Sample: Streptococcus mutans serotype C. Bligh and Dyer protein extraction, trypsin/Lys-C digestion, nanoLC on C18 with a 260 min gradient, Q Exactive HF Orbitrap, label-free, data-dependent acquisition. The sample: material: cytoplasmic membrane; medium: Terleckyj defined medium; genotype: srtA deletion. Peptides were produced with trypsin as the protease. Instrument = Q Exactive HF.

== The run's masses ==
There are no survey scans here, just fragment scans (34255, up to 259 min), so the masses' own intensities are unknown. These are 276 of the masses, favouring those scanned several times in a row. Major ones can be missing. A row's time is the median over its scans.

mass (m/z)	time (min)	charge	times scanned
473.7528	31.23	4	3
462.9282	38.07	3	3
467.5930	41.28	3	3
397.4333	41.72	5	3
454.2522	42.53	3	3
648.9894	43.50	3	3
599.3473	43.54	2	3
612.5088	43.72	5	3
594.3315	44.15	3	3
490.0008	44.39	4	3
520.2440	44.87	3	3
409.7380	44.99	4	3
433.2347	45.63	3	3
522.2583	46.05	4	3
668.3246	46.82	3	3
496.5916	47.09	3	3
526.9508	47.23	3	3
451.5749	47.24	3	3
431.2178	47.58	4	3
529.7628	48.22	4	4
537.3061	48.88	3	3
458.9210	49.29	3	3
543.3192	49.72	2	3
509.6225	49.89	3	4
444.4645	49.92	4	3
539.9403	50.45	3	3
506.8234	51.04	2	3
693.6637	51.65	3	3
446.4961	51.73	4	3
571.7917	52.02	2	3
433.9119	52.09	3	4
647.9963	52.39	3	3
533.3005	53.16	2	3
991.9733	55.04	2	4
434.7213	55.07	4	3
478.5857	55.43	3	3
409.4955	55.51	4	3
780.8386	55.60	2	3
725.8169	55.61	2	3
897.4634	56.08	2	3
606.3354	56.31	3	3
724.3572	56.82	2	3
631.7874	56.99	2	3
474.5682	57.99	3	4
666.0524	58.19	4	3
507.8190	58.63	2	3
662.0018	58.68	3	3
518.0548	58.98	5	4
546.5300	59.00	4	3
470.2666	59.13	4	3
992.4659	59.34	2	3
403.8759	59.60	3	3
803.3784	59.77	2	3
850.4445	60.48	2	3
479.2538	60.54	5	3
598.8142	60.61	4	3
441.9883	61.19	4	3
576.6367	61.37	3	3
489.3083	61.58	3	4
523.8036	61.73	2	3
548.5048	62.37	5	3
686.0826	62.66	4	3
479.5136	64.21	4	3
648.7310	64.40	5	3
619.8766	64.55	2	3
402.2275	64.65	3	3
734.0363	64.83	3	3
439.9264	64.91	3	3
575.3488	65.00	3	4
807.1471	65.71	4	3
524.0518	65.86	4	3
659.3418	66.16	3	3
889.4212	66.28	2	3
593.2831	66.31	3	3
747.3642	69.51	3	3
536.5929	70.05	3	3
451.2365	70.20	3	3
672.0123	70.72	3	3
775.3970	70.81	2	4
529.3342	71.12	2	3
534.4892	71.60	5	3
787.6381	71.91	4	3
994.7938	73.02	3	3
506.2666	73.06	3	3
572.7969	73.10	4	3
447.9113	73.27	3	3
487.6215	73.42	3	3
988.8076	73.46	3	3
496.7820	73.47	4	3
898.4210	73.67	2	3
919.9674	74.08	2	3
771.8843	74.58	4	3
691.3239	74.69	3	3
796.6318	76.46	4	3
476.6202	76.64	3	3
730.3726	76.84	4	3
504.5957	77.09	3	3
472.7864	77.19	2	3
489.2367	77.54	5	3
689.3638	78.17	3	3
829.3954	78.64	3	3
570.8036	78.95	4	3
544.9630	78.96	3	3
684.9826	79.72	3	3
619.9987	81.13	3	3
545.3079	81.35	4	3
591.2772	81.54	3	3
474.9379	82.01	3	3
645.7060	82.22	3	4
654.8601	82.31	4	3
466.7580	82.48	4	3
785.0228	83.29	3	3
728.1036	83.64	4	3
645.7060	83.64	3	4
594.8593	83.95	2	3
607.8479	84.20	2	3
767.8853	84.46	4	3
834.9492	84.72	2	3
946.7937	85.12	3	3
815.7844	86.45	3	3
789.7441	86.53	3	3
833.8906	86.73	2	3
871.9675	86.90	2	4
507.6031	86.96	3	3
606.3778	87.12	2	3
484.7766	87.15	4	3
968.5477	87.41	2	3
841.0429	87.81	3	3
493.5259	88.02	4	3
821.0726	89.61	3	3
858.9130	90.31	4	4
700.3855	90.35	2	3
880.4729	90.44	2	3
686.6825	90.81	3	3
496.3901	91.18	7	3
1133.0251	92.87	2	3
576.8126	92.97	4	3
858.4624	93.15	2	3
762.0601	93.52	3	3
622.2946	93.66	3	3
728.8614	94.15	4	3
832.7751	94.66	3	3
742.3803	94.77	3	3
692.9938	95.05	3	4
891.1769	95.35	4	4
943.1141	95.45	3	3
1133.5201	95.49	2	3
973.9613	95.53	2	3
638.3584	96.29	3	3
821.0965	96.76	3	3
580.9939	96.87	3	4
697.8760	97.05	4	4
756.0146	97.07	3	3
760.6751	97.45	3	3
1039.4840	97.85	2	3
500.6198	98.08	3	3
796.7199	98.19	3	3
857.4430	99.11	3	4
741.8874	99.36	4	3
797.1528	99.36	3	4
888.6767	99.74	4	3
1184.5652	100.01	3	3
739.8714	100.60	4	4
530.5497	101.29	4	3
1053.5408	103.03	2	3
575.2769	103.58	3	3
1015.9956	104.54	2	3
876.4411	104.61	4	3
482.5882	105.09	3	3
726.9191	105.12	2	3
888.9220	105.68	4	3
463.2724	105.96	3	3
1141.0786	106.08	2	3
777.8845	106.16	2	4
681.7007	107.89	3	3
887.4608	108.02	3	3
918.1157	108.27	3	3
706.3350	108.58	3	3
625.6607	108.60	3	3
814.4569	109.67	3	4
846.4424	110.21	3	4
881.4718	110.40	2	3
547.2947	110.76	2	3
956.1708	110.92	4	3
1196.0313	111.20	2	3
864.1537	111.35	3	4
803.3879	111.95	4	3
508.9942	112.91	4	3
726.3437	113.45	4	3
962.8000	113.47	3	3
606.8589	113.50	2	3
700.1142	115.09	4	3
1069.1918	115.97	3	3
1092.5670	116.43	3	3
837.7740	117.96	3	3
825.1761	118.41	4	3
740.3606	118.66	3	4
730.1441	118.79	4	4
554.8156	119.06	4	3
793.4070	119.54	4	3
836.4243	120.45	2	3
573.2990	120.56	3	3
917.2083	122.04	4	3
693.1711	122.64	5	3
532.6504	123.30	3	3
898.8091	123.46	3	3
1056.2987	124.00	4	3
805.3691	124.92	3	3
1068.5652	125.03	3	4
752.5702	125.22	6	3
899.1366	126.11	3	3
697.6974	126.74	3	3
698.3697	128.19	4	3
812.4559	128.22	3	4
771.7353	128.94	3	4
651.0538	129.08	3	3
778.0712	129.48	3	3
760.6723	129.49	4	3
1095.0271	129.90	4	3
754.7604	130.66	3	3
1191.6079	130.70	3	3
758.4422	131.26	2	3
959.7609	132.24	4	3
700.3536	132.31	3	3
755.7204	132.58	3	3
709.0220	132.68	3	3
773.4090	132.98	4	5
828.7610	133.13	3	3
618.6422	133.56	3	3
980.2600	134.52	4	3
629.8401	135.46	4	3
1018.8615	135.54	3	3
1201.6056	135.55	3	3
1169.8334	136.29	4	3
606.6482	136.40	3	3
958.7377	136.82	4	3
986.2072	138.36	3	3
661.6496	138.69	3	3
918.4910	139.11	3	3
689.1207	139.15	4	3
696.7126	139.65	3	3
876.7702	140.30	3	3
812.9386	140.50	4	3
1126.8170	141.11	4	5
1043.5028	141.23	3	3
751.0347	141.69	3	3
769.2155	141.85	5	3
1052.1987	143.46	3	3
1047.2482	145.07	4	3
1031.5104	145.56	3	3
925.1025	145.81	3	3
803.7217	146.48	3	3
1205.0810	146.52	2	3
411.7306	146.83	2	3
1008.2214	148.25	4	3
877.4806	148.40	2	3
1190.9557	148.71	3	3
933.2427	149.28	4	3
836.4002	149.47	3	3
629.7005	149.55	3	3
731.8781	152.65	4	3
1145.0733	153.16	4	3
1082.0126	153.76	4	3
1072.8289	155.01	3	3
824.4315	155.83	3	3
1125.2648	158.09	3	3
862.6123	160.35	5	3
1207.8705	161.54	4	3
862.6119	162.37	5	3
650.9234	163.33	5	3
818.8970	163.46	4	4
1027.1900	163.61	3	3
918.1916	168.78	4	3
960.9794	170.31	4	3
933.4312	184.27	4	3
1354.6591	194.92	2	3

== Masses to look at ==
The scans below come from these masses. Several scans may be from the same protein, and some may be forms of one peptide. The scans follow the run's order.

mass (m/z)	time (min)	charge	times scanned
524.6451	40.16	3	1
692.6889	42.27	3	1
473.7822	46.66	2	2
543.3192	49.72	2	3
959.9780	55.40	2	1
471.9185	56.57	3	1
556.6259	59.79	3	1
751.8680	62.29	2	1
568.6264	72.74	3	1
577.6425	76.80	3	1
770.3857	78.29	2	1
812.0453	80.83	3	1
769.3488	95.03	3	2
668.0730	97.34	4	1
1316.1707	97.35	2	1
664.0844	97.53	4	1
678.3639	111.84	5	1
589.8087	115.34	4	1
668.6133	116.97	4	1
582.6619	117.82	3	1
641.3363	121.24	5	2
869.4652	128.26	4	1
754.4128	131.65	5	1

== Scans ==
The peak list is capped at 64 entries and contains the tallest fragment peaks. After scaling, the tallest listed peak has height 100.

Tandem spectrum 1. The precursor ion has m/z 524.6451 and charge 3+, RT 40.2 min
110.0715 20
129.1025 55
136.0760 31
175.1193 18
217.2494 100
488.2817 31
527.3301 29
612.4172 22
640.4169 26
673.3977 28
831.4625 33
Assigned peaks: y1 at 175.1193, y4 at 488.2817, y6 at 673.3977, y8 at 831.4625, b5 at 527.3301, b6 at 640.4169, a6 at 612.4172
Likeliest peptide: RLGLSLTGTGKELAR
Certainty: very likely, 90%
Protein: Small ribosomal subunit protein uS4 (rpsD, P59133)

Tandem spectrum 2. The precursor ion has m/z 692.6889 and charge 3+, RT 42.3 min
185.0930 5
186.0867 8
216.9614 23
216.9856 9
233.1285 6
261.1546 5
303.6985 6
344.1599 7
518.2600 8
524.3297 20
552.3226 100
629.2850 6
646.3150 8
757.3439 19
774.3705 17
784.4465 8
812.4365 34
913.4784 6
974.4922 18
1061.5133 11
Assigned peaks: y2 at 261.1546, y5 at 518.2600, y6 at 646.3150, y7 at 774.3705, y9 at 974.4922, y10 at 1061.5133, b5 at 552.3226, b7 at 812.4365, b8 at 913.4784, y6-NH3 at 629.2850, y7-NH3 at 757.3439, a5 at 524.3297, a7 at 784.4465, NA internal at 186.0867
Likeliest peptide: RNAPLPYTTSSLQQDAANK isolated at M+1
Certainty: near certain, 99%
Protein: DNA topoisomerase 1 (topA, Q8DUD3)

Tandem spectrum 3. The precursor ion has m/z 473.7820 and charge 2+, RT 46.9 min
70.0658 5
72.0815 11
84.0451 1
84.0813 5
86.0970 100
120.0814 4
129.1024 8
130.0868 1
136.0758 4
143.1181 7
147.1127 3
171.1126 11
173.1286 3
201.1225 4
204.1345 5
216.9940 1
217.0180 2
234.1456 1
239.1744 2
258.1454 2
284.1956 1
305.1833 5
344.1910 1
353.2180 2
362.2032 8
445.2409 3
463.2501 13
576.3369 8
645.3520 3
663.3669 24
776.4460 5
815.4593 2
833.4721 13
Assigned peaks: y1 at 147.1127, y2 at 204.1345, y3 at 305.1833, y4 at 362.2032, y5 at 463.2501, y6 at 576.3369, y7 at 663.3669, y8 at 776.4460, y9 at 833.4721, b2 at 171.1126, b3 at 284.1956, y1-H2O at 129.1024, y1-NH3 at 130.0868, y4-H2O at 344.1910, y5-H2O at 445.2409, y7-H2O at 645.3520, y9-H2O at 815.4593, b4-H2O at 353.2180, a2 at 143.1181, LS-CO internal at 173.1286, LS internal at 201.1225, GLS internal at 258.1454, immonium K-NH3 at 84.0813, immonium L/I at 86.0970
Likeliest peptide: LGLSLTGTGK
Certainty: near certain, 99%
Protein: Small ribosomal subunit protein uS4 (rpsD, P59133)

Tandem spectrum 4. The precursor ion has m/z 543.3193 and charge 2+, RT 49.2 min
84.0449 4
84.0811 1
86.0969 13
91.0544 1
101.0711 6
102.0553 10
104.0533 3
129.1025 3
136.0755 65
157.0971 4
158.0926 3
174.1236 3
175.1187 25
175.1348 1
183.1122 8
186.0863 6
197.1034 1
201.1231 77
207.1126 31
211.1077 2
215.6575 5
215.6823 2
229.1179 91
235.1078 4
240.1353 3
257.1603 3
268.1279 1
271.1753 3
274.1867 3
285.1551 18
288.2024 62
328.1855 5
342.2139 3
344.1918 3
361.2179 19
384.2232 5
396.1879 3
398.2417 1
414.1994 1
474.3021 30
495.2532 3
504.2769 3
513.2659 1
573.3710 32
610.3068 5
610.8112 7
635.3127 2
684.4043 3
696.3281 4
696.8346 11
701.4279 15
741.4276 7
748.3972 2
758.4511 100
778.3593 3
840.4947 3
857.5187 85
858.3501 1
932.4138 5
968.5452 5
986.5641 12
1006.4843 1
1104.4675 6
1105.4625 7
Assigned peaks: y1 at 175.1187, y2 at 274.1867, y3 at 361.2179, y4 at 474.3021, y5 at 573.3710, y6 at 701.4279, y7 at 758.4511, y8 at 857.5187, y9 at 986.5641, b2 at 229.1179, b3 at 328.1855, b5 at 513.2659, y1-NH3 at 158.0926, y2-NH3 at 257.1603, y3-NH3 at 344.1918, y6-NH3 at 684.4043, y6-H2O 2+ at 342.2139, y7-NH3 at 741.4276, y8-NH3 at 840.4947, y9-H2O at 968.5452, b2-H2O at 211.1077, b5-H2O at 495.2532, a2 at 201.1231, VG-CO internal at 129.1025, VG internal at 157.0971, GQ internal at 186.0863, VGQ internal at 285.1551, VGQV internal at 384.2232, GQVI internal at 398.2417, EVGQ internal at 414.1994, immonium E-H2O at 84.0449, immonium L/I at 86.0969, immonium Q at 101.0711, immonium E at 102.0553
Likeliest peptide: VEVGQVISVR
Certainty: near certain, 99%
Protein: Small ribosomal subunit protein uS4 (rpsD, P59133)

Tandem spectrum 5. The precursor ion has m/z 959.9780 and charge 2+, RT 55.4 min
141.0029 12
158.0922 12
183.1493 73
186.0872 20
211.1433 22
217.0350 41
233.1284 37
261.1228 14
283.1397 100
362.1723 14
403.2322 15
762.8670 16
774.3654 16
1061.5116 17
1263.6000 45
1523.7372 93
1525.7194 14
Assigned peaks: y4 at 403.2322, y7 at 774.3654, y10 at 1061.5116, y12 at 1263.6000, y14 at 1523.7372, b2 at 186.0872, b3 at 283.1397, a2 at 158.0922, PL-CO internal at 183.1493, PL internal at 211.1433, PY-CO internal at 233.1284, PY internal at 261.1228, PYT internal at 362.1723
Likeliest peptide: NAPLPYTTSSLQQDAANK
Certainty: very likely, 90%
Protein: DNA topoisomerase 1 (topA, Q8DUD3)

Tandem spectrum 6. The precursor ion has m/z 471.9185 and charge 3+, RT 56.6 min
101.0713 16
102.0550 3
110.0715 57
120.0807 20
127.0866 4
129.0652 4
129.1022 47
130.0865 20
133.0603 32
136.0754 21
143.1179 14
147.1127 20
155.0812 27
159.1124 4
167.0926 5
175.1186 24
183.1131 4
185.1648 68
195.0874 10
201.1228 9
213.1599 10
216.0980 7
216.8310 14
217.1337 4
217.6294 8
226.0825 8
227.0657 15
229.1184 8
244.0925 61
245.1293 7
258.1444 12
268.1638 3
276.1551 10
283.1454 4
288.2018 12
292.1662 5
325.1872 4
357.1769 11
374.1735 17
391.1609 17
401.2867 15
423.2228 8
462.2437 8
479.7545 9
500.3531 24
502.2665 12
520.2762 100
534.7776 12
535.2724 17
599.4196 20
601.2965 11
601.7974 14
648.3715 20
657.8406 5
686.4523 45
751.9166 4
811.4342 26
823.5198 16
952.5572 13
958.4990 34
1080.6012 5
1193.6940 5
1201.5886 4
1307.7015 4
Assigned peaks: y1 at 147.1127, y2 at 276.1551, y3 at 423.2228, y4 at 520.2762, y5 at 648.3715, y6 at 811.4342, y7 at 958.4990, y7 2+ at 479.7545, y9 at 1201.5886, y9 2+ at 601.2965, y10 2+ at 657.8406, b2 at 213.1599, y1-H2O at 129.1022, y1-NH3 at 130.0865, y2-H2O at 258.1444, y4-H2O at 502.2665, y8-H2O 2+ at 534.7776, y8-NH3 2+ at 535.2724, a2 at 185.1648, ID-CO internal at 201.1228, DQ-CO internal at 216.0980, PF-CO internal at 217.1337, ID internal at 229.1184, DQ internal at 244.0925, PF internal at 245.1293, YK internal at 292.1662, IDQ internal at 357.1769, PFE internal at 374.1735, DQF internal at 391.1609, immonium Q at 101.0713, immonium E at 102.0550, immonium F at 120.0807, immonium Y at 136.0754, y9 2+ iso1 at 601.7974
Likeliest peptide: VIDQFYKPFEK
Certainty: near certain, 99%
Protein: DNA topoisomerase 1 (topA, Q8DUD3)

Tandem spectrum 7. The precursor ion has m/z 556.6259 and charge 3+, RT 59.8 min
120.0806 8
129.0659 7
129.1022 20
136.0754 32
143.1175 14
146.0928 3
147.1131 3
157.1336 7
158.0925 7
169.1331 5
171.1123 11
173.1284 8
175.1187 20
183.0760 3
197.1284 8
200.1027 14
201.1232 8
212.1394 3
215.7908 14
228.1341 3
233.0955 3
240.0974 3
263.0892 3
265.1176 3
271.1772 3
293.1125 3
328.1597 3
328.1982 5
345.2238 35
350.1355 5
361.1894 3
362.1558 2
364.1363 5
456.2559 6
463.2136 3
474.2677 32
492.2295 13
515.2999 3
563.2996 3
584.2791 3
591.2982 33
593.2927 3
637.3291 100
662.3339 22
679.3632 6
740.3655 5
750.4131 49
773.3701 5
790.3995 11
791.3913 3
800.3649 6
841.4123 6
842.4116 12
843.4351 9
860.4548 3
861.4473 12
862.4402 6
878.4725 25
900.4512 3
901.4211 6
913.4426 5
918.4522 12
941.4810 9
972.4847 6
Assigned peaks: y1 at 175.1187, y3 at 345.2238, y4 at 474.2677, y5 at 637.3291, y6 at 750.4131, y7 at 878.4725, b3 at 361.1894, b4 at 492.2295, b5 at 591.2982, b6 at 662.3339, b7 at 790.3995, b8 at 918.4522, y1-NH3 at 158.0925, y2-NH3 at 271.1772, y3-NH3 at 328.1982, y4-H2O at 456.2559, y7-H2O at 860.4548, y7-NH3 at 861.4473, b2-H2O at 212.1394, b7-NH3 at 773.3701, b8-NH3 at 901.4211, a5 at 563.2996, VA-CO internal at 143.1175, VA internal at 171.1123, AQ internal at 200.1027, TM internal at 233.0955, MM internal at 263.0892, YE-CO internal at 265.1176, YE internal at 293.1125, AQQ internal at 328.1597, YEG internal at 350.1355, MMV internal at 362.1558, TMM internal at 364.1363, immonium Y at 136.0754
Likeliest peptide: KTMMVAQQLYEGIR
Certainty: near certain, 99%
Protein: DNA topoisomerase 1 (topA, Q8DUD3)

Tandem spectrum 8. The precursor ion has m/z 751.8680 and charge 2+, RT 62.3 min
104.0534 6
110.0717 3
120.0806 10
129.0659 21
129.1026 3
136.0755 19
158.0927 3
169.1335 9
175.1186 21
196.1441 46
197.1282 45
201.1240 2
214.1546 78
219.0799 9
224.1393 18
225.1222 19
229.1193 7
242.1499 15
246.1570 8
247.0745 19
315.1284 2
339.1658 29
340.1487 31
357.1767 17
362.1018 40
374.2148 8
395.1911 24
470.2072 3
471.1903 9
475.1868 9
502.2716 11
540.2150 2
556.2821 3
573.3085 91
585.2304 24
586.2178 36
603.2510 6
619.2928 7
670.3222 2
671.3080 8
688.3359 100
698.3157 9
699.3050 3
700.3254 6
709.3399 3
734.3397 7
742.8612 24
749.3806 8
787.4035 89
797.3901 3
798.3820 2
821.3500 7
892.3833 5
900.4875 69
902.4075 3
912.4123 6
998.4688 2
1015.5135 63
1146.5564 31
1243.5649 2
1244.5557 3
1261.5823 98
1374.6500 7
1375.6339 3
Assigned peaks: y1 at 175.1186, y2 at 246.1570, y3 at 374.2148, y4 at 502.2716, y5 at 573.3085, y6 at 688.3359, y7 at 787.4035, y8 at 900.4875, y9 at 1015.5135, y10 at 1146.5564, y11 at 1261.5823, b2 at 242.1499, b3 at 357.1767, y1-NH3 at 158.0927, y5-NH3 at 556.2821, y6-H2O at 670.3222, y6-NH3 at 671.3080, y11-H2O at 1243.5649, y11-NH3 at 1244.5557, b2-H2O at 224.1393, b2-NH3 at 225.1222, b3-H2O at 339.1658, b3-NH3 at 340.1487, b4-H2O at 470.2072, b4-NH3 at 471.1903, b5-H2O at 585.2304, b5-NH3 at 586.2178, b6-H2O at 698.3157, b6-NH3 at 699.3050, b7-H2O at 797.3901, b8-H2O at 912.4123, a2 at 214.1546, precursor-H2O 2+ at 742.8612, ID-CO internal at 201.1240, DM-CO internal at 219.0799, ID internal at 229.1193, DM internal at 247.0745, DAQ internal at 315.1284, DMD internal at 362.1018, IDMD internal at 475.1868, immonium M at 104.0534
Likeliest peptide: QIDMDLVDAQQAR
Certainty: near certain, 99%
Protein: DNA topoisomerase 1 (topA, Q8DUD3)

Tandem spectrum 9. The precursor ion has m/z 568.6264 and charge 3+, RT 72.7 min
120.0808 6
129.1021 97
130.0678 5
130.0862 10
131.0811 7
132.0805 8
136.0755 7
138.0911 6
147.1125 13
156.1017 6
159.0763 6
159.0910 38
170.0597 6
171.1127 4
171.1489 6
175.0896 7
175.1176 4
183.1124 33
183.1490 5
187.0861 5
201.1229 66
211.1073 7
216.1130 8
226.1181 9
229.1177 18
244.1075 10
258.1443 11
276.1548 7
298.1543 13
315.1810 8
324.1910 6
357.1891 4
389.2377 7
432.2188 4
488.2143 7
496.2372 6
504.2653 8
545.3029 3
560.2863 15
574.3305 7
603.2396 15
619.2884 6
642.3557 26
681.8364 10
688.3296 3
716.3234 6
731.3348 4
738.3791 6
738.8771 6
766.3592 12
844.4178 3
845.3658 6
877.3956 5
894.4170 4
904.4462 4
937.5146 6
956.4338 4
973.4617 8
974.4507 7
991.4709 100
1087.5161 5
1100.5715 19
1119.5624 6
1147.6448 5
Assigned peaks: y1 at 147.1125, y2 at 276.1548, y3 at 389.2377, y4 at 504.2653, y5 at 619.2884, y6 at 766.3592, y7 at 894.4170, y8 at 991.4709, y8 2+ at 496.2372, y9 at 1119.5624, y9 2+ at 560.2863, y11 2+ at 681.8364, y12 2+ at 738.3791, b2 at 229.1177, y1-H2O at 129.1021, y1-NH3 at 130.0862, y2-H2O at 258.1443, y2-NH3 2+ at 130.0678, y7-NH3 at 877.3956, y8-H2O at 973.4617, y8-NH3 at 974.4507, b2-H2O at 211.1073, b3-H2O at 324.1910, a2 at 201.1229, LG internal at 171.1127, GW-CO internal at 216.1130, PQ internal at 226.1181, GW internal at 244.1075, WK internal at 315.1810, LGW internal at 357.1891, PQFD internal at 488.2143, PQFDD internal at 603.2396, PQFDDI internal at 716.3234, immonium F at 120.0808, immonium W at 159.0910, y12 2+ iso1 at 738.8771
Likeliest peptide: EVLGWKPQFDDIEK
Certainty: near certain, 99%
Protein: UDP-glucose 4-epimerase (galE, P96995)

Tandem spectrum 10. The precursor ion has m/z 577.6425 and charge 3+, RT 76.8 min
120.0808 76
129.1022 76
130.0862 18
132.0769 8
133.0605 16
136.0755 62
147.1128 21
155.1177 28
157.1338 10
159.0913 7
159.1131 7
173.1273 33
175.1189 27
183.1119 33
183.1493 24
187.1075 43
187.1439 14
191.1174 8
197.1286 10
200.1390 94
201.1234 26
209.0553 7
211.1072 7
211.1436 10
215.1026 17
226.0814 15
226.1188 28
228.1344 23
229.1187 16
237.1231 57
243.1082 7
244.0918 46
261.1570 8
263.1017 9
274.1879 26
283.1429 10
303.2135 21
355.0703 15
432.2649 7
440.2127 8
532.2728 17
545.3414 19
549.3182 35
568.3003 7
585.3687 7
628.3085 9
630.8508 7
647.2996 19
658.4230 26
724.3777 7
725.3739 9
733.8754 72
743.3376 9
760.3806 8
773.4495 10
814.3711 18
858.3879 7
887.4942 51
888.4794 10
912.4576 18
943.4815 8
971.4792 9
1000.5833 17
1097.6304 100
Assigned peaks: y1 at 175.1189, y2 at 303.2135, y4 at 545.3414, y5 at 658.4230, y6 at 773.4495, y7 at 887.4942, y8 at 1000.5833, y9 at 1097.6304, y9 2+ at 549.3182, y10 2+ at 630.8508, b2 at 228.1344, b2-NH3 at 211.1072, a2 at 200.1390, PLND internal at 440.2127, immonium Y at 136.0755
Likeliest peptide: NLDQYPLNDLLEKR
Certainty: near certain, 99%
Protein: Acetyl-coenzyme A carboxylase carboxyl transferase subunit alpha (accA, A0AAX1K2C5)

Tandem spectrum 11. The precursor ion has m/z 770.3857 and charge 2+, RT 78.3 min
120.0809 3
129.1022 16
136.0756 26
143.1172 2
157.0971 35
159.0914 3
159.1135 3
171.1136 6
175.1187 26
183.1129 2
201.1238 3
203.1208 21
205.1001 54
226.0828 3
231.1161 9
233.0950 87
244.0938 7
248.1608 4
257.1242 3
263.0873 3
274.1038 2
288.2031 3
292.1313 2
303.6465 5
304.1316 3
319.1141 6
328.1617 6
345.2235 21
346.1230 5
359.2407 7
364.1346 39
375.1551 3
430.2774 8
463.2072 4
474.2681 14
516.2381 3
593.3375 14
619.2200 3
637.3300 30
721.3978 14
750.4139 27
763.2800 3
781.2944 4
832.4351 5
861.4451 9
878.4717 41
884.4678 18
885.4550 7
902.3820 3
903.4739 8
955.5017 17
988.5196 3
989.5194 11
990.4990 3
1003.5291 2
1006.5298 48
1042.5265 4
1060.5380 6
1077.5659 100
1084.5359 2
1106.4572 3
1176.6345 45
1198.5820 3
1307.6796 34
Relative to scan 7, this peptide measures about 128.10 Da lighter. Shared peaks include that scan's y1, y3, y4, y5, y6 and y7. Shifted by that mass: that scan's b3 to 233.0950 (b2 here), b4 to 364.1346 (b3 here), b5 to 463.2072 (b4 here).
Assigned peaks: y1 at 175.1187, y2 at 288.2031, y3 at 345.2235, y4 at 474.2681, y5 at 637.3300, y6 at 750.4139, y7 at 878.4717, y8 at 1006.5298, y9 at 1077.5659, y10 at 1176.6345, y11 at 1307.6796, b2 at 233.0950, b3 at 364.1346, b4 at 463.2072, y7-NH3 at 861.4451, y8-H2O at 988.5196, y9-NH3 at 1060.5380, b3-H2O at 346.1230, a2 at 205.1001, VA-CO internal at 143.1172, VA internal at 171.1136, MV-CO internal at 203.1208, MV internal at 231.1161, QQ internal at 257.1242, MM internal at 263.0873, AQQ internal at 328.1617, immonium Y at 136.0756
Likeliest peptide: TMMVAQQLYEGIR
Certainty: near certain, 99%
Protein: DNA topoisomerase 1 (topA, Q8DUD3)
Likely co-fragmented peptide: QDYSSAELSENEAYQYAAIR [z=3] - b2 at 244.0938, y3 at 359.2407, y4 at 430.2774, y5 at 593.3375, y6 at 721.3978, b7 at 781.2944, y8 at 955.5017, y9 at 1084.5359, y10 at 1198.5820

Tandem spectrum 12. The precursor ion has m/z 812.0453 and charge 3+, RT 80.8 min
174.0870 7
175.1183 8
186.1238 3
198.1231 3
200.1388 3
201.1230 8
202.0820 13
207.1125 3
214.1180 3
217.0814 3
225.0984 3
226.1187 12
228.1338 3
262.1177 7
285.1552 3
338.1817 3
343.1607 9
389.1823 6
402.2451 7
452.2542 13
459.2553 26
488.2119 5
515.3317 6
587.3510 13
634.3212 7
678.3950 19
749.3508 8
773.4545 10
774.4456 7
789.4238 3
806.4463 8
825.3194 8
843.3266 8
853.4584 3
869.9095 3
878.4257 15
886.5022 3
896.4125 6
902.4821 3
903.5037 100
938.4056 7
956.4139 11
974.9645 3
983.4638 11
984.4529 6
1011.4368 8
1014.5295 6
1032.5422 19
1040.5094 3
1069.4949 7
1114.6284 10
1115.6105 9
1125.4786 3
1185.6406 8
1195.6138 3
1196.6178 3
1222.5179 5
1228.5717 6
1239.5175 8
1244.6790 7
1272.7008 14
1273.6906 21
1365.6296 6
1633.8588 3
Assigned peaks: y1 at 175.1183, y3 at 402.2451, y4 at 515.3317, y5 at 678.3950, y6 at 806.4463, y7 at 903.5037, y7 2+ at 452.2542, y8 at 1032.5422, y9 at 1195.6138, b6 at 634.3212, b7 at 749.3508, b8 at 896.4125, b9 at 1011.4368, b10 at 1125.4786, b11 at 1239.5175, y6-NH3 at 789.4238, y8-H2O at 1014.5295, b2-H2O at 198.1231, b3-H2O at 285.1552, b11-NH3 at 1222.5179, IN-CO internal at 200.1388, SI internal at 201.1230, PQ internal at 226.1187, IN internal at 228.1338, PQY internal at 389.1823, y9 iso1 at 1196.6178
Likeliest peptide: KSSMSIDFDNNYEPQYINIR
Certainty: very likely, 90%
Protein: DNA topoisomerase 1 (topA, Q8DUD3)

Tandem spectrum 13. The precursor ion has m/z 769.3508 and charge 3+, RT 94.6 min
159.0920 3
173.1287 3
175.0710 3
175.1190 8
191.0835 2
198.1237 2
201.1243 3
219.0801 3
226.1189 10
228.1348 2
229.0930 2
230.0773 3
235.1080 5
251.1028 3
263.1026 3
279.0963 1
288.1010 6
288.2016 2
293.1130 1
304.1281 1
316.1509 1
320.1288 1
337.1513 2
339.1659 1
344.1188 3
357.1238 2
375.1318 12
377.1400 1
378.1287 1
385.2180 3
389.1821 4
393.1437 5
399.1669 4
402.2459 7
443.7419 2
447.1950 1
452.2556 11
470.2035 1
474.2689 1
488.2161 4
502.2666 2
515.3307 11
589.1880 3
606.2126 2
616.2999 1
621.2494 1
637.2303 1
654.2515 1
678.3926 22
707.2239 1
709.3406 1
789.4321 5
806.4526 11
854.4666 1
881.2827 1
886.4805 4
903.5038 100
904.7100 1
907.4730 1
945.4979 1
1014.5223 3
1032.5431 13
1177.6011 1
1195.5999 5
Against scan 12, this peptide measures about 128.08 Da lighter. Shared peaks include that scan's y3, y4, y5, y6, y7, y7 2+, y8 and y9.
Assigned peaks: y1 at 175.1190, y2 at 288.2016, y3 at 402.2459, y4 at 515.3307, y5 at 678.3926, y6 at 806.4526, y7 at 903.5038, y7 2+ at 452.2556, y8 at 1032.5431, y9 at 1195.5999, b2 at 175.0710, b4 at 393.1437, b6 at 621.2494, y3-NH3 at 385.2180, y6-NH3 at 789.4321, y7-NH3 at 886.4805, y7-NH3 2+ at 443.7419, y9-H2O at 1177.6011, b3-H2O at 288.1010, b4-H2O at 375.1318, b5-H2O at 488.2161, SI-CO internal at 173.1287, SM-CO internal at 191.0835, PQ-CO internal at 198.1237, SI internal at 201.1243, SM internal at 219.0801, PQ internal at 226.1189, IN internal at 228.1348, NN internal at 229.0930, DN internal at 230.0773, DF-CO internal at 235.1080, DF internal at 263.1026, YE internal at 293.1130, SID internal at 316.1509, DNN internal at 344.1188, DFD internal at 378.1287, PQY internal at 389.1821, PQYI internal at 502.2666
Likeliest peptide: SSMSIDFDNNYEPQYINIR
Certainty: near certain, 99%
Protein: DNA topoisomerase 1 (topA, Q8DUD3)

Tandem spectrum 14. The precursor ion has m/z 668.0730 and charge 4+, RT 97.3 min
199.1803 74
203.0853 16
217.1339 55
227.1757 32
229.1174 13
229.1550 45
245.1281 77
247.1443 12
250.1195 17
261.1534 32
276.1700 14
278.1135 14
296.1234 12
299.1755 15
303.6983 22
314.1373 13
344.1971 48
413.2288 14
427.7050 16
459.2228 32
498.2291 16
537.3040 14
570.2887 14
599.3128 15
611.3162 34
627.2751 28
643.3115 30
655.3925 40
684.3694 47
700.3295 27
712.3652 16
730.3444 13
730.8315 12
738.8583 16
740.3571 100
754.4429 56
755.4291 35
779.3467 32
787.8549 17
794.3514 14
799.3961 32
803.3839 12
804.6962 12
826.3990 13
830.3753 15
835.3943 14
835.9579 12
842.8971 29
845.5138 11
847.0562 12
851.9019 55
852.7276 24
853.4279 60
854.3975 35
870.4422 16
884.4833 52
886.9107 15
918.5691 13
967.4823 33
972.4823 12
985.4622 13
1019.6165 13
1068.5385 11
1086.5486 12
Assigned peaks: y2 at 261.1534, y5 at 700.3295, y6 at 799.3961, y12 2+ at 738.8583, y13 2+ at 803.3839, y14 2+ at 851.9019, y21 3+ at 852.7276, b5 at 611.3162, b6 at 740.3571, b7 at 853.4279, b8 at 967.4823, b13 2+ at 794.3514, b17 2+ at 985.4622, y12-NH3 2+ at 730.3444, y14-H2O 2+ at 842.8971, a6 at 712.3652, PERD internal at 498.2291, PERDE internal at 627.2751
Likeliest peptide: LPERDEINPEINEALVVEFYNK plus a calcium ion in place of two protons (+37.947 Da), site not determined
Certainty: very likely, 90%
Protein: Small ribosomal subunit protein uS4 (rpsD, P59133)

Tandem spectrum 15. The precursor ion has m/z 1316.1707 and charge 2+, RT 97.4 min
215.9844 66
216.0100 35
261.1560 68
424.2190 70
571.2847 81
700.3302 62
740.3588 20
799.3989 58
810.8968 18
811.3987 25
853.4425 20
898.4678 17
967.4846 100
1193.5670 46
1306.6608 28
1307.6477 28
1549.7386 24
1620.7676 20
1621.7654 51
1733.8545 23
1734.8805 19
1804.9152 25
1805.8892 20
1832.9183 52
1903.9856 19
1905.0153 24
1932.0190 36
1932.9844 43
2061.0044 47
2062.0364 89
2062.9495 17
Relative to scan 14, this peptide measures about 37.94 Da lighter. Recurring here: scan 14's b6, b7, b8, y2, y5 and y6.
Assigned peaks: y2 at 261.1560, y3 at 424.2190, y4 at 571.2847, y5 at 700.3302, y6 at 799.3989, y7 at 898.4678, b6 at 740.3588, b7 at 853.4425, b8 at 967.4846, b10 at 1193.5670, b11 at 1306.6608, b13 at 1549.7386, b14 at 1620.7676, b14 2+ at 810.8968, b15 at 1733.8545, b16 at 1832.9183, b17 at 1932.0190, precursor-NH3 2+ at 1307.6477, b14 2+ iso1 at 811.3987
Likeliest peptide: LPERDEINPEINEALVVEFYNK
Certainty: near certain, 99%
Protein: Small ribosomal subunit protein uS4 (rpsD, P59133)

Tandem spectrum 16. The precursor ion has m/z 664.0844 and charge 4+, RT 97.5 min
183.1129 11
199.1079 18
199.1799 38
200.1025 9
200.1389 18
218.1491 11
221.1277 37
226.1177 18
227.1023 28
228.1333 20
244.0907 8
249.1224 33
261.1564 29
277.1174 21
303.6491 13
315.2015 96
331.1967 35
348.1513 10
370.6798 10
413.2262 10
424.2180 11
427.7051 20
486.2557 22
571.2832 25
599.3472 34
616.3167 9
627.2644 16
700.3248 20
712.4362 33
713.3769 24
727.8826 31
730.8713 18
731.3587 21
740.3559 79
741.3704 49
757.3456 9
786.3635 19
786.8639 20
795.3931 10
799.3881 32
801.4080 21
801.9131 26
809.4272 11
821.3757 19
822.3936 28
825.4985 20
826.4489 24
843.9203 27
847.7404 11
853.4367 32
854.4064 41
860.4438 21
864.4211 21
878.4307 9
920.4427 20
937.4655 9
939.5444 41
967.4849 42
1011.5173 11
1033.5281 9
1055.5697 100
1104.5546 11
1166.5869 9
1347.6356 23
Compared with scan 15, the neutral mass is about 21.98 Da heavier. The peaks in common include that scan's b6, b7, b8, y2, y3 and y4. Shifted by that mass: scan 15's y6 to 821.3757, y7 to 920.4427.
Assigned peaks: y2 at 261.1564, y3 at 424.2180, y4 at 571.2832, y6 at 821.3757, y7 at 920.4427, y8 at 1033.5281, y9 at 1104.5546, y11 at 1347.6356, y12 2+ at 730.8713, y13 2+ at 795.3931, y14 2+ at 843.9203, b6 at 740.3559, b6 2+ at 370.6798, b7 at 853.4367, b8 at 967.4849
Likeliest peptide: LPERDEINPEINEALVVEFYNK plus a sodium ion in place of a proton (+21.982 Da), site not determined
Certainty: very likely, 90%
Protein: Small ribosomal subunit protein uS4 (rpsD, P59133)

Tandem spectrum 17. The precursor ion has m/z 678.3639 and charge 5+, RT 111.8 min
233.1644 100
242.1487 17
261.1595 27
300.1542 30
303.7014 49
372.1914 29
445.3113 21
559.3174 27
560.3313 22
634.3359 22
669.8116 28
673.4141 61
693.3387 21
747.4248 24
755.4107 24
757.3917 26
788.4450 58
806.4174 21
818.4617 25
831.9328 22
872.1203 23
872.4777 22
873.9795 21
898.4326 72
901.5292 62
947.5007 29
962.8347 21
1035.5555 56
Assigned peaks: y4 at 445.3113, y5 at 560.3313, y6 at 673.4141, y7 at 788.4450, y8 at 901.5292, y26 3+ at 962.8347, b2 at 242.1487, b3-NH3 at 372.1914, b7-H2O at 757.3917
Likeliest peptide: QIFLASDPDREGEAISWHLAHILDLDLKGK
Certainty: toss-up, 60%
Runners-up: other, toss-up, 40%
Protein: DNA topoisomerase 1 (topA, Q8DUD3), if the peptide is right

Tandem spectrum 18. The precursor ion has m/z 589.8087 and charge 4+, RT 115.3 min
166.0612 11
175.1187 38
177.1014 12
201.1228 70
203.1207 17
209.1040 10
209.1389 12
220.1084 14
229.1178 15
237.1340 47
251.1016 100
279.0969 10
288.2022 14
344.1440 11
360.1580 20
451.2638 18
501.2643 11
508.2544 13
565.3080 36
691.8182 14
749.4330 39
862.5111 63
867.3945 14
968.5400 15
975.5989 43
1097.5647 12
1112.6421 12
Assigned peaks: y1 at 175.1187, y2 at 288.2022, y3 at 451.2638, y4 at 565.3080, y6 at 749.4330, y7 at 862.5111, y8 at 975.5989, b2 at 279.0969, b3-H2O at 360.1580, a2 at 251.1016, DL-CO internal at 201.1228, AH internal at 209.1040, VH-CO internal at 209.1389, DL internal at 229.1178, VH internal at 237.1340
Likeliest peptide: DYVHPFDLADAHLLALNYLR
Certainty: very likely, 90%
Protein: UDP-glucose 4-epimerase (galE, P96995)

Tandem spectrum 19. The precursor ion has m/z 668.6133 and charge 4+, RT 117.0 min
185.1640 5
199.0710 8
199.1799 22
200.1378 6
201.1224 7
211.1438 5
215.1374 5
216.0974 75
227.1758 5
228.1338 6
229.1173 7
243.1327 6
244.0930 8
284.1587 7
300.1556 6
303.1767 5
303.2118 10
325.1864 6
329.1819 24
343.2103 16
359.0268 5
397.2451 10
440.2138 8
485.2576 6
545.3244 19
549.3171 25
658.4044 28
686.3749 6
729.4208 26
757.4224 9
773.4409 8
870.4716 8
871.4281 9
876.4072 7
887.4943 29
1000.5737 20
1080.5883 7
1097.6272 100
Relative to scan 10, the neutral mass is about 940.52 Da heavier. The peaks in common include scan 10's y2, y6, y7, y8, y9 and y9 2+.
Assigned peaks: y2 at 303.2118, y6 at 773.4409, y7 at 887.4943, y8 at 1000.5737, y9 at 1097.6272, y9 2+ at 549.3171, b2 at 216.0974, b3 at 329.1819, y7-NH3 at 870.4716, y9-NH3 at 1080.5883, y11-NH3 2+ at 686.3749, b2-NH3 at 199.0710, LI-CO internal at 199.1799, NL-CO internal at 200.1378, LD-CO internal at 201.1224, PL internal at 211.1438, IE-CO internal at 215.1374, LI internal at 227.1758, NL internal at 228.1338, LD internal at 229.1173, IE internal at 243.1327, DQ internal at 244.0930, PLN internal at 325.1864, PLND internal at 440.2138, LIEE internal at 485.2576
Likeliest peptide: TNLIEELKNLDQYPLNDLLEKR
Certainty: very likely, 90%
Protein: Acetyl-coenzyme A carboxylase carboxyl transferase subunit alpha (accA, A0AAX1K2C5)

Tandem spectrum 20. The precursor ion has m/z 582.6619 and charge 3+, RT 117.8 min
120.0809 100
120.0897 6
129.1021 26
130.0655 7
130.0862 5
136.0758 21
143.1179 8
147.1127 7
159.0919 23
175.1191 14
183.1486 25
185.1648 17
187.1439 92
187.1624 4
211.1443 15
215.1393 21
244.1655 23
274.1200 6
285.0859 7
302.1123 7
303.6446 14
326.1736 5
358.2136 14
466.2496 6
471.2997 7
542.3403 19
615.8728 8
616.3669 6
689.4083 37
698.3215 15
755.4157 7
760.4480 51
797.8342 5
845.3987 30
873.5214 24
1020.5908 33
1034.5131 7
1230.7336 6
Assigned peaks: y1 at 147.1127, y2 at 244.1655, y4 at 471.2997, y5 at 542.3403, y6 at 689.4083, y7 at 760.4480, y8 at 873.5214, y9 at 1020.5908, y11 at 1230.7336, y11 2+ at 615.8728, b2 at 215.1393, y1-H2O at 129.1021, y1-NH3 at 130.0862, a2 at 187.1439, PI-CO internal at 183.1486, PI internal at 211.1443, WD-CO internal at 274.1200, WD internal at 302.1123, DPI internal at 326.1736, PIF internal at 358.2136, immonium F at 120.0809, immonium W at 159.0919
Likeliest peptide: TLWDPIFLAFAARPK
Certainty: near certain, 99%
Protein: 1-acyl-sn-glycerol-3-phosphate acyltransferase (IGS65_004875, A0AAX1K0J7)

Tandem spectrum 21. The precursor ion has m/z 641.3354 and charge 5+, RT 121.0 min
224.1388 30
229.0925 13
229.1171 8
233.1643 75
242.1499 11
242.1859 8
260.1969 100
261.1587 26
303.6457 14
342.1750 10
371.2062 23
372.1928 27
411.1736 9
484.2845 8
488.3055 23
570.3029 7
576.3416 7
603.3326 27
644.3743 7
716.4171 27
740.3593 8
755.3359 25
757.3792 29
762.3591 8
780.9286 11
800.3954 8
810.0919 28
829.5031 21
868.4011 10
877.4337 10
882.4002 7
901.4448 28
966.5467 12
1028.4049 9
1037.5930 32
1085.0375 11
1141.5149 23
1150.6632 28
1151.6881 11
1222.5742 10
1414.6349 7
Assigned peaks: y2 at 260.1969, y4 at 488.3055, y5 at 603.3326, y6 at 716.4171, y7 at 829.5031, y8 at 966.5467, y9 at 1037.5930, y10 at 1150.6632, y11 2+ at 644.3743, y13 2+ at 780.9286, y21 3+ at 810.0919, y23 3+ at 877.4337, b2 at 242.1499, y2-H2O at 242.1859, b2-H2O at 224.1388, b3-H2O at 371.2062, b3-NH3 at 372.1928, b4-H2O at 484.2845, b7-H2O at 757.3792, LD internal at 229.1171, IF-CO internal at 233.1643, IF internal at 261.1587, SWH internal at 411.1736
Likeliest peptide: QIFLASDPDREGEAISWHLAHILDLDLK
Certainty: very likely, 90%
Protein: DNA topoisomerase 1 (topA, Q8DUD3)

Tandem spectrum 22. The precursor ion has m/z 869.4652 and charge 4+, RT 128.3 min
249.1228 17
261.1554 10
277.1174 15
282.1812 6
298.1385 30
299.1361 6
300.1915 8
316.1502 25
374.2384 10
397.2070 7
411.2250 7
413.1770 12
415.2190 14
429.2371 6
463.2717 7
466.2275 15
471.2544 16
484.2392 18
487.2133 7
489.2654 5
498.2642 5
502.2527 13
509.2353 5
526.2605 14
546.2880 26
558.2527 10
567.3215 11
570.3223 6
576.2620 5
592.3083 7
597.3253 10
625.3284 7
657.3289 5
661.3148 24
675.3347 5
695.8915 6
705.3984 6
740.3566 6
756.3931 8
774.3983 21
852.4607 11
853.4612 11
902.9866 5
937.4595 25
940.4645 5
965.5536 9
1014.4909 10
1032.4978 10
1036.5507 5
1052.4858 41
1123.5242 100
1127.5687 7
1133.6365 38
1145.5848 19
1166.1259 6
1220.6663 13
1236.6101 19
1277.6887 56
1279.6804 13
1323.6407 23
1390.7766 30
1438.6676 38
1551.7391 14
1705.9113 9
Assigned peaks: no ion series assigned
Likeliest peptide: unassigned
Seems to contain ions of: SVIDSIADYLDGDLNK [z=2] - y2 at 261.1554, b3 at 300.1915, y3 at 374.2384, b4 at 415.2190, y4 at 489.2654, b5 at 502.2527, y5 at 546.2880, y6 at 661.3148, y7 at 774.3983, y8 at 937.4595, y9 at 1052.4858, y10 at 1123.5242, y11 at 1236.6101, y12 at 1323.6407, y13 at 1438.6676

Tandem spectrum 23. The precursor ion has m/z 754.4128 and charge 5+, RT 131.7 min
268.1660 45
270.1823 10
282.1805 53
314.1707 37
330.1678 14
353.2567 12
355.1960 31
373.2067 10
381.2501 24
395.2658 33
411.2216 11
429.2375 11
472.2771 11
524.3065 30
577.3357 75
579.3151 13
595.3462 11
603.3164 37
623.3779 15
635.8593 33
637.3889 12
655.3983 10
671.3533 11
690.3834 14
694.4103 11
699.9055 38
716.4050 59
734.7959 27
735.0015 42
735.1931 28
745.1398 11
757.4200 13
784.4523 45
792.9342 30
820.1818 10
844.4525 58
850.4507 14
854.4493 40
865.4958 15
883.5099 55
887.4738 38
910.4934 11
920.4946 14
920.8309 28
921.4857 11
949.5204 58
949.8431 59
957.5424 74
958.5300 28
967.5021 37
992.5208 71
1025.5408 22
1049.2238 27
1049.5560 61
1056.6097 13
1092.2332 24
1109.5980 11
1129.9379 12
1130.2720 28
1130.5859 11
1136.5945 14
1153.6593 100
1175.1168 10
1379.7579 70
Assigned peaks: y10 2+ at 579.3151, y11 2+ at 635.8593, y12 2+ at 699.9055, y13 2+ at 757.4200, y14 2+ at 792.9342, y15 2+ at 850.4507, y17 2+ at 967.5021, y23 3+ at 854.4493, y24 3+ at 887.4738, y25 3+ at 920.4946, y26 3+ at 949.5204, y27 3+ at 992.5208, y28 3+ at 1025.5408, y29 3+ at 1049.2238, y30 3+ at 1092.2332, y31 3+ at 1129.9379, b3 at 268.1660, b4 at 381.2501, b6 at 623.3779, b7 at 694.4103, a4 at 353.2567, PAI internal at 282.1805, LEA internal at 314.1707, PAIL internal at 395.2658, PAILE internal at 524.3065, PAILEA internal at 595.3462, y25 3+ iso1 at 920.8309, y29 3+ iso1 at 1049.5560, y31 3+ iso1 at 1130.2720
Likeliest peptide: VPAILEAVESVVGRPAFVSFDADKLEGSLTRLPER
Certainty: near certain, 99%
Protein: Small ribosomal subunit protein uS4 (rpsD, P59133)
Likely co-fragmented peptide: VILESIEVPEPVIQLMVEPK [z=3] - y3 at 373.2067, y4 at 472.2771, y5 at 603.3164, b6 at 655.3983, y7 at 844.4525, b8 at 883.5099, y8 at 957.5424, y9 at 1056.6097, y10 at 1153.6593, y12 at 1379.7579

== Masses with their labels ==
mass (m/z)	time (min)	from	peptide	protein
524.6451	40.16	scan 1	RLGLSLTGTGKELAR	rpsD
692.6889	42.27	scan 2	RNAPLPYTTSSLQQDAANK isolated at M+1	topA
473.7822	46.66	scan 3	LGLSLTGTGK	rpsD
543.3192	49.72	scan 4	VEVGQVISVR	rpsD
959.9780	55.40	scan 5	NAPLPYTTSSLQQDAANK	topA
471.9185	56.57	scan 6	VIDQFYKPFEK	topA
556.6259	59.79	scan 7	KTMMVAQQLYEGIR	topA
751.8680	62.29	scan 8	QIDMDLVDAQQAR	topA
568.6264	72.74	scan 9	EVLGWKPQFDDIEK	galE
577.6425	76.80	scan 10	NLDQYPLNDLLEKR	accA
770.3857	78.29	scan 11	TMMVAQQLYEGIR	topA
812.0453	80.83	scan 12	KSSMSIDFDNNYEPQYINIR	topA
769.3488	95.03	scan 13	SSMSIDFDNNYEPQYINIR	topA
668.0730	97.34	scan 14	LPERDEINPEINEALVVEFYNK with a calcium ion in place of two protons (+37.947 Da); the site is not settled	rpsD
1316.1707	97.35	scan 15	LPERDEINPEINEALVVEFYNK	rpsD
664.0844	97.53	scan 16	LPERDEINPEINEALVVEFYNK, carrying a sodium ion in place of a proton (+21.982 Da) at an undetermined site	rpsD
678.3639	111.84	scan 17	QIFLASDPDREGEAISWHLAHILDLDLKGK (uncertain)	topA, if the peptide is right
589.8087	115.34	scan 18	DYVHPFDLADAHLLALNYLR	galE
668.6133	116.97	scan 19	TNLIEELKNLDQYPLNDLLEKR	accA
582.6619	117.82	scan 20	TLWDPIFLAFAARPK	1-acyl-sn-glycerol-3-phosphate acyltransferase (A0AAX1K0J7)
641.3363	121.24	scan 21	QIFLASDPDREGEAISWHLAHILDLDLK	topA
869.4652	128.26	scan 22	no label	-
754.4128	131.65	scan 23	VPAILEAVESVVGRPAFVSFDADKLEGSLTRLPER	rpsD

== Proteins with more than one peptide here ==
- Scans 1, 3, 4, 14, 15, 16 and 23: 5 peptides of Small ribosomal subunit protein uS4 (rpsD, P59133). These scans cover residues 14-28, 134-143 and 149-201 of its 203 residues.
- Scans 2, 5, 6, 7, 8, 11, 12, 13 and 21: 9 peptides of DNA topoisomerase 1 (topA, Q8DUD3). These scans cover residues 57-76, 94-121, 145-157, 266-284, 291-304 and 557-567 of its 705 residues. Scan 17 may belong here too.
- Scans 9 and 18: 2 peptides of UDP-glucose 4-epimerase (galE, P96995). These scans cover residues 224-243 and 300-313 of its 333 residues.
- Scans 10 and 19: 2 peptides of Acetyl-coenzyme A carboxylase carboxyl transferase subunit alpha (accA, A0AAX1K2C5). These scans cover residues 228-249 of its 256 residues.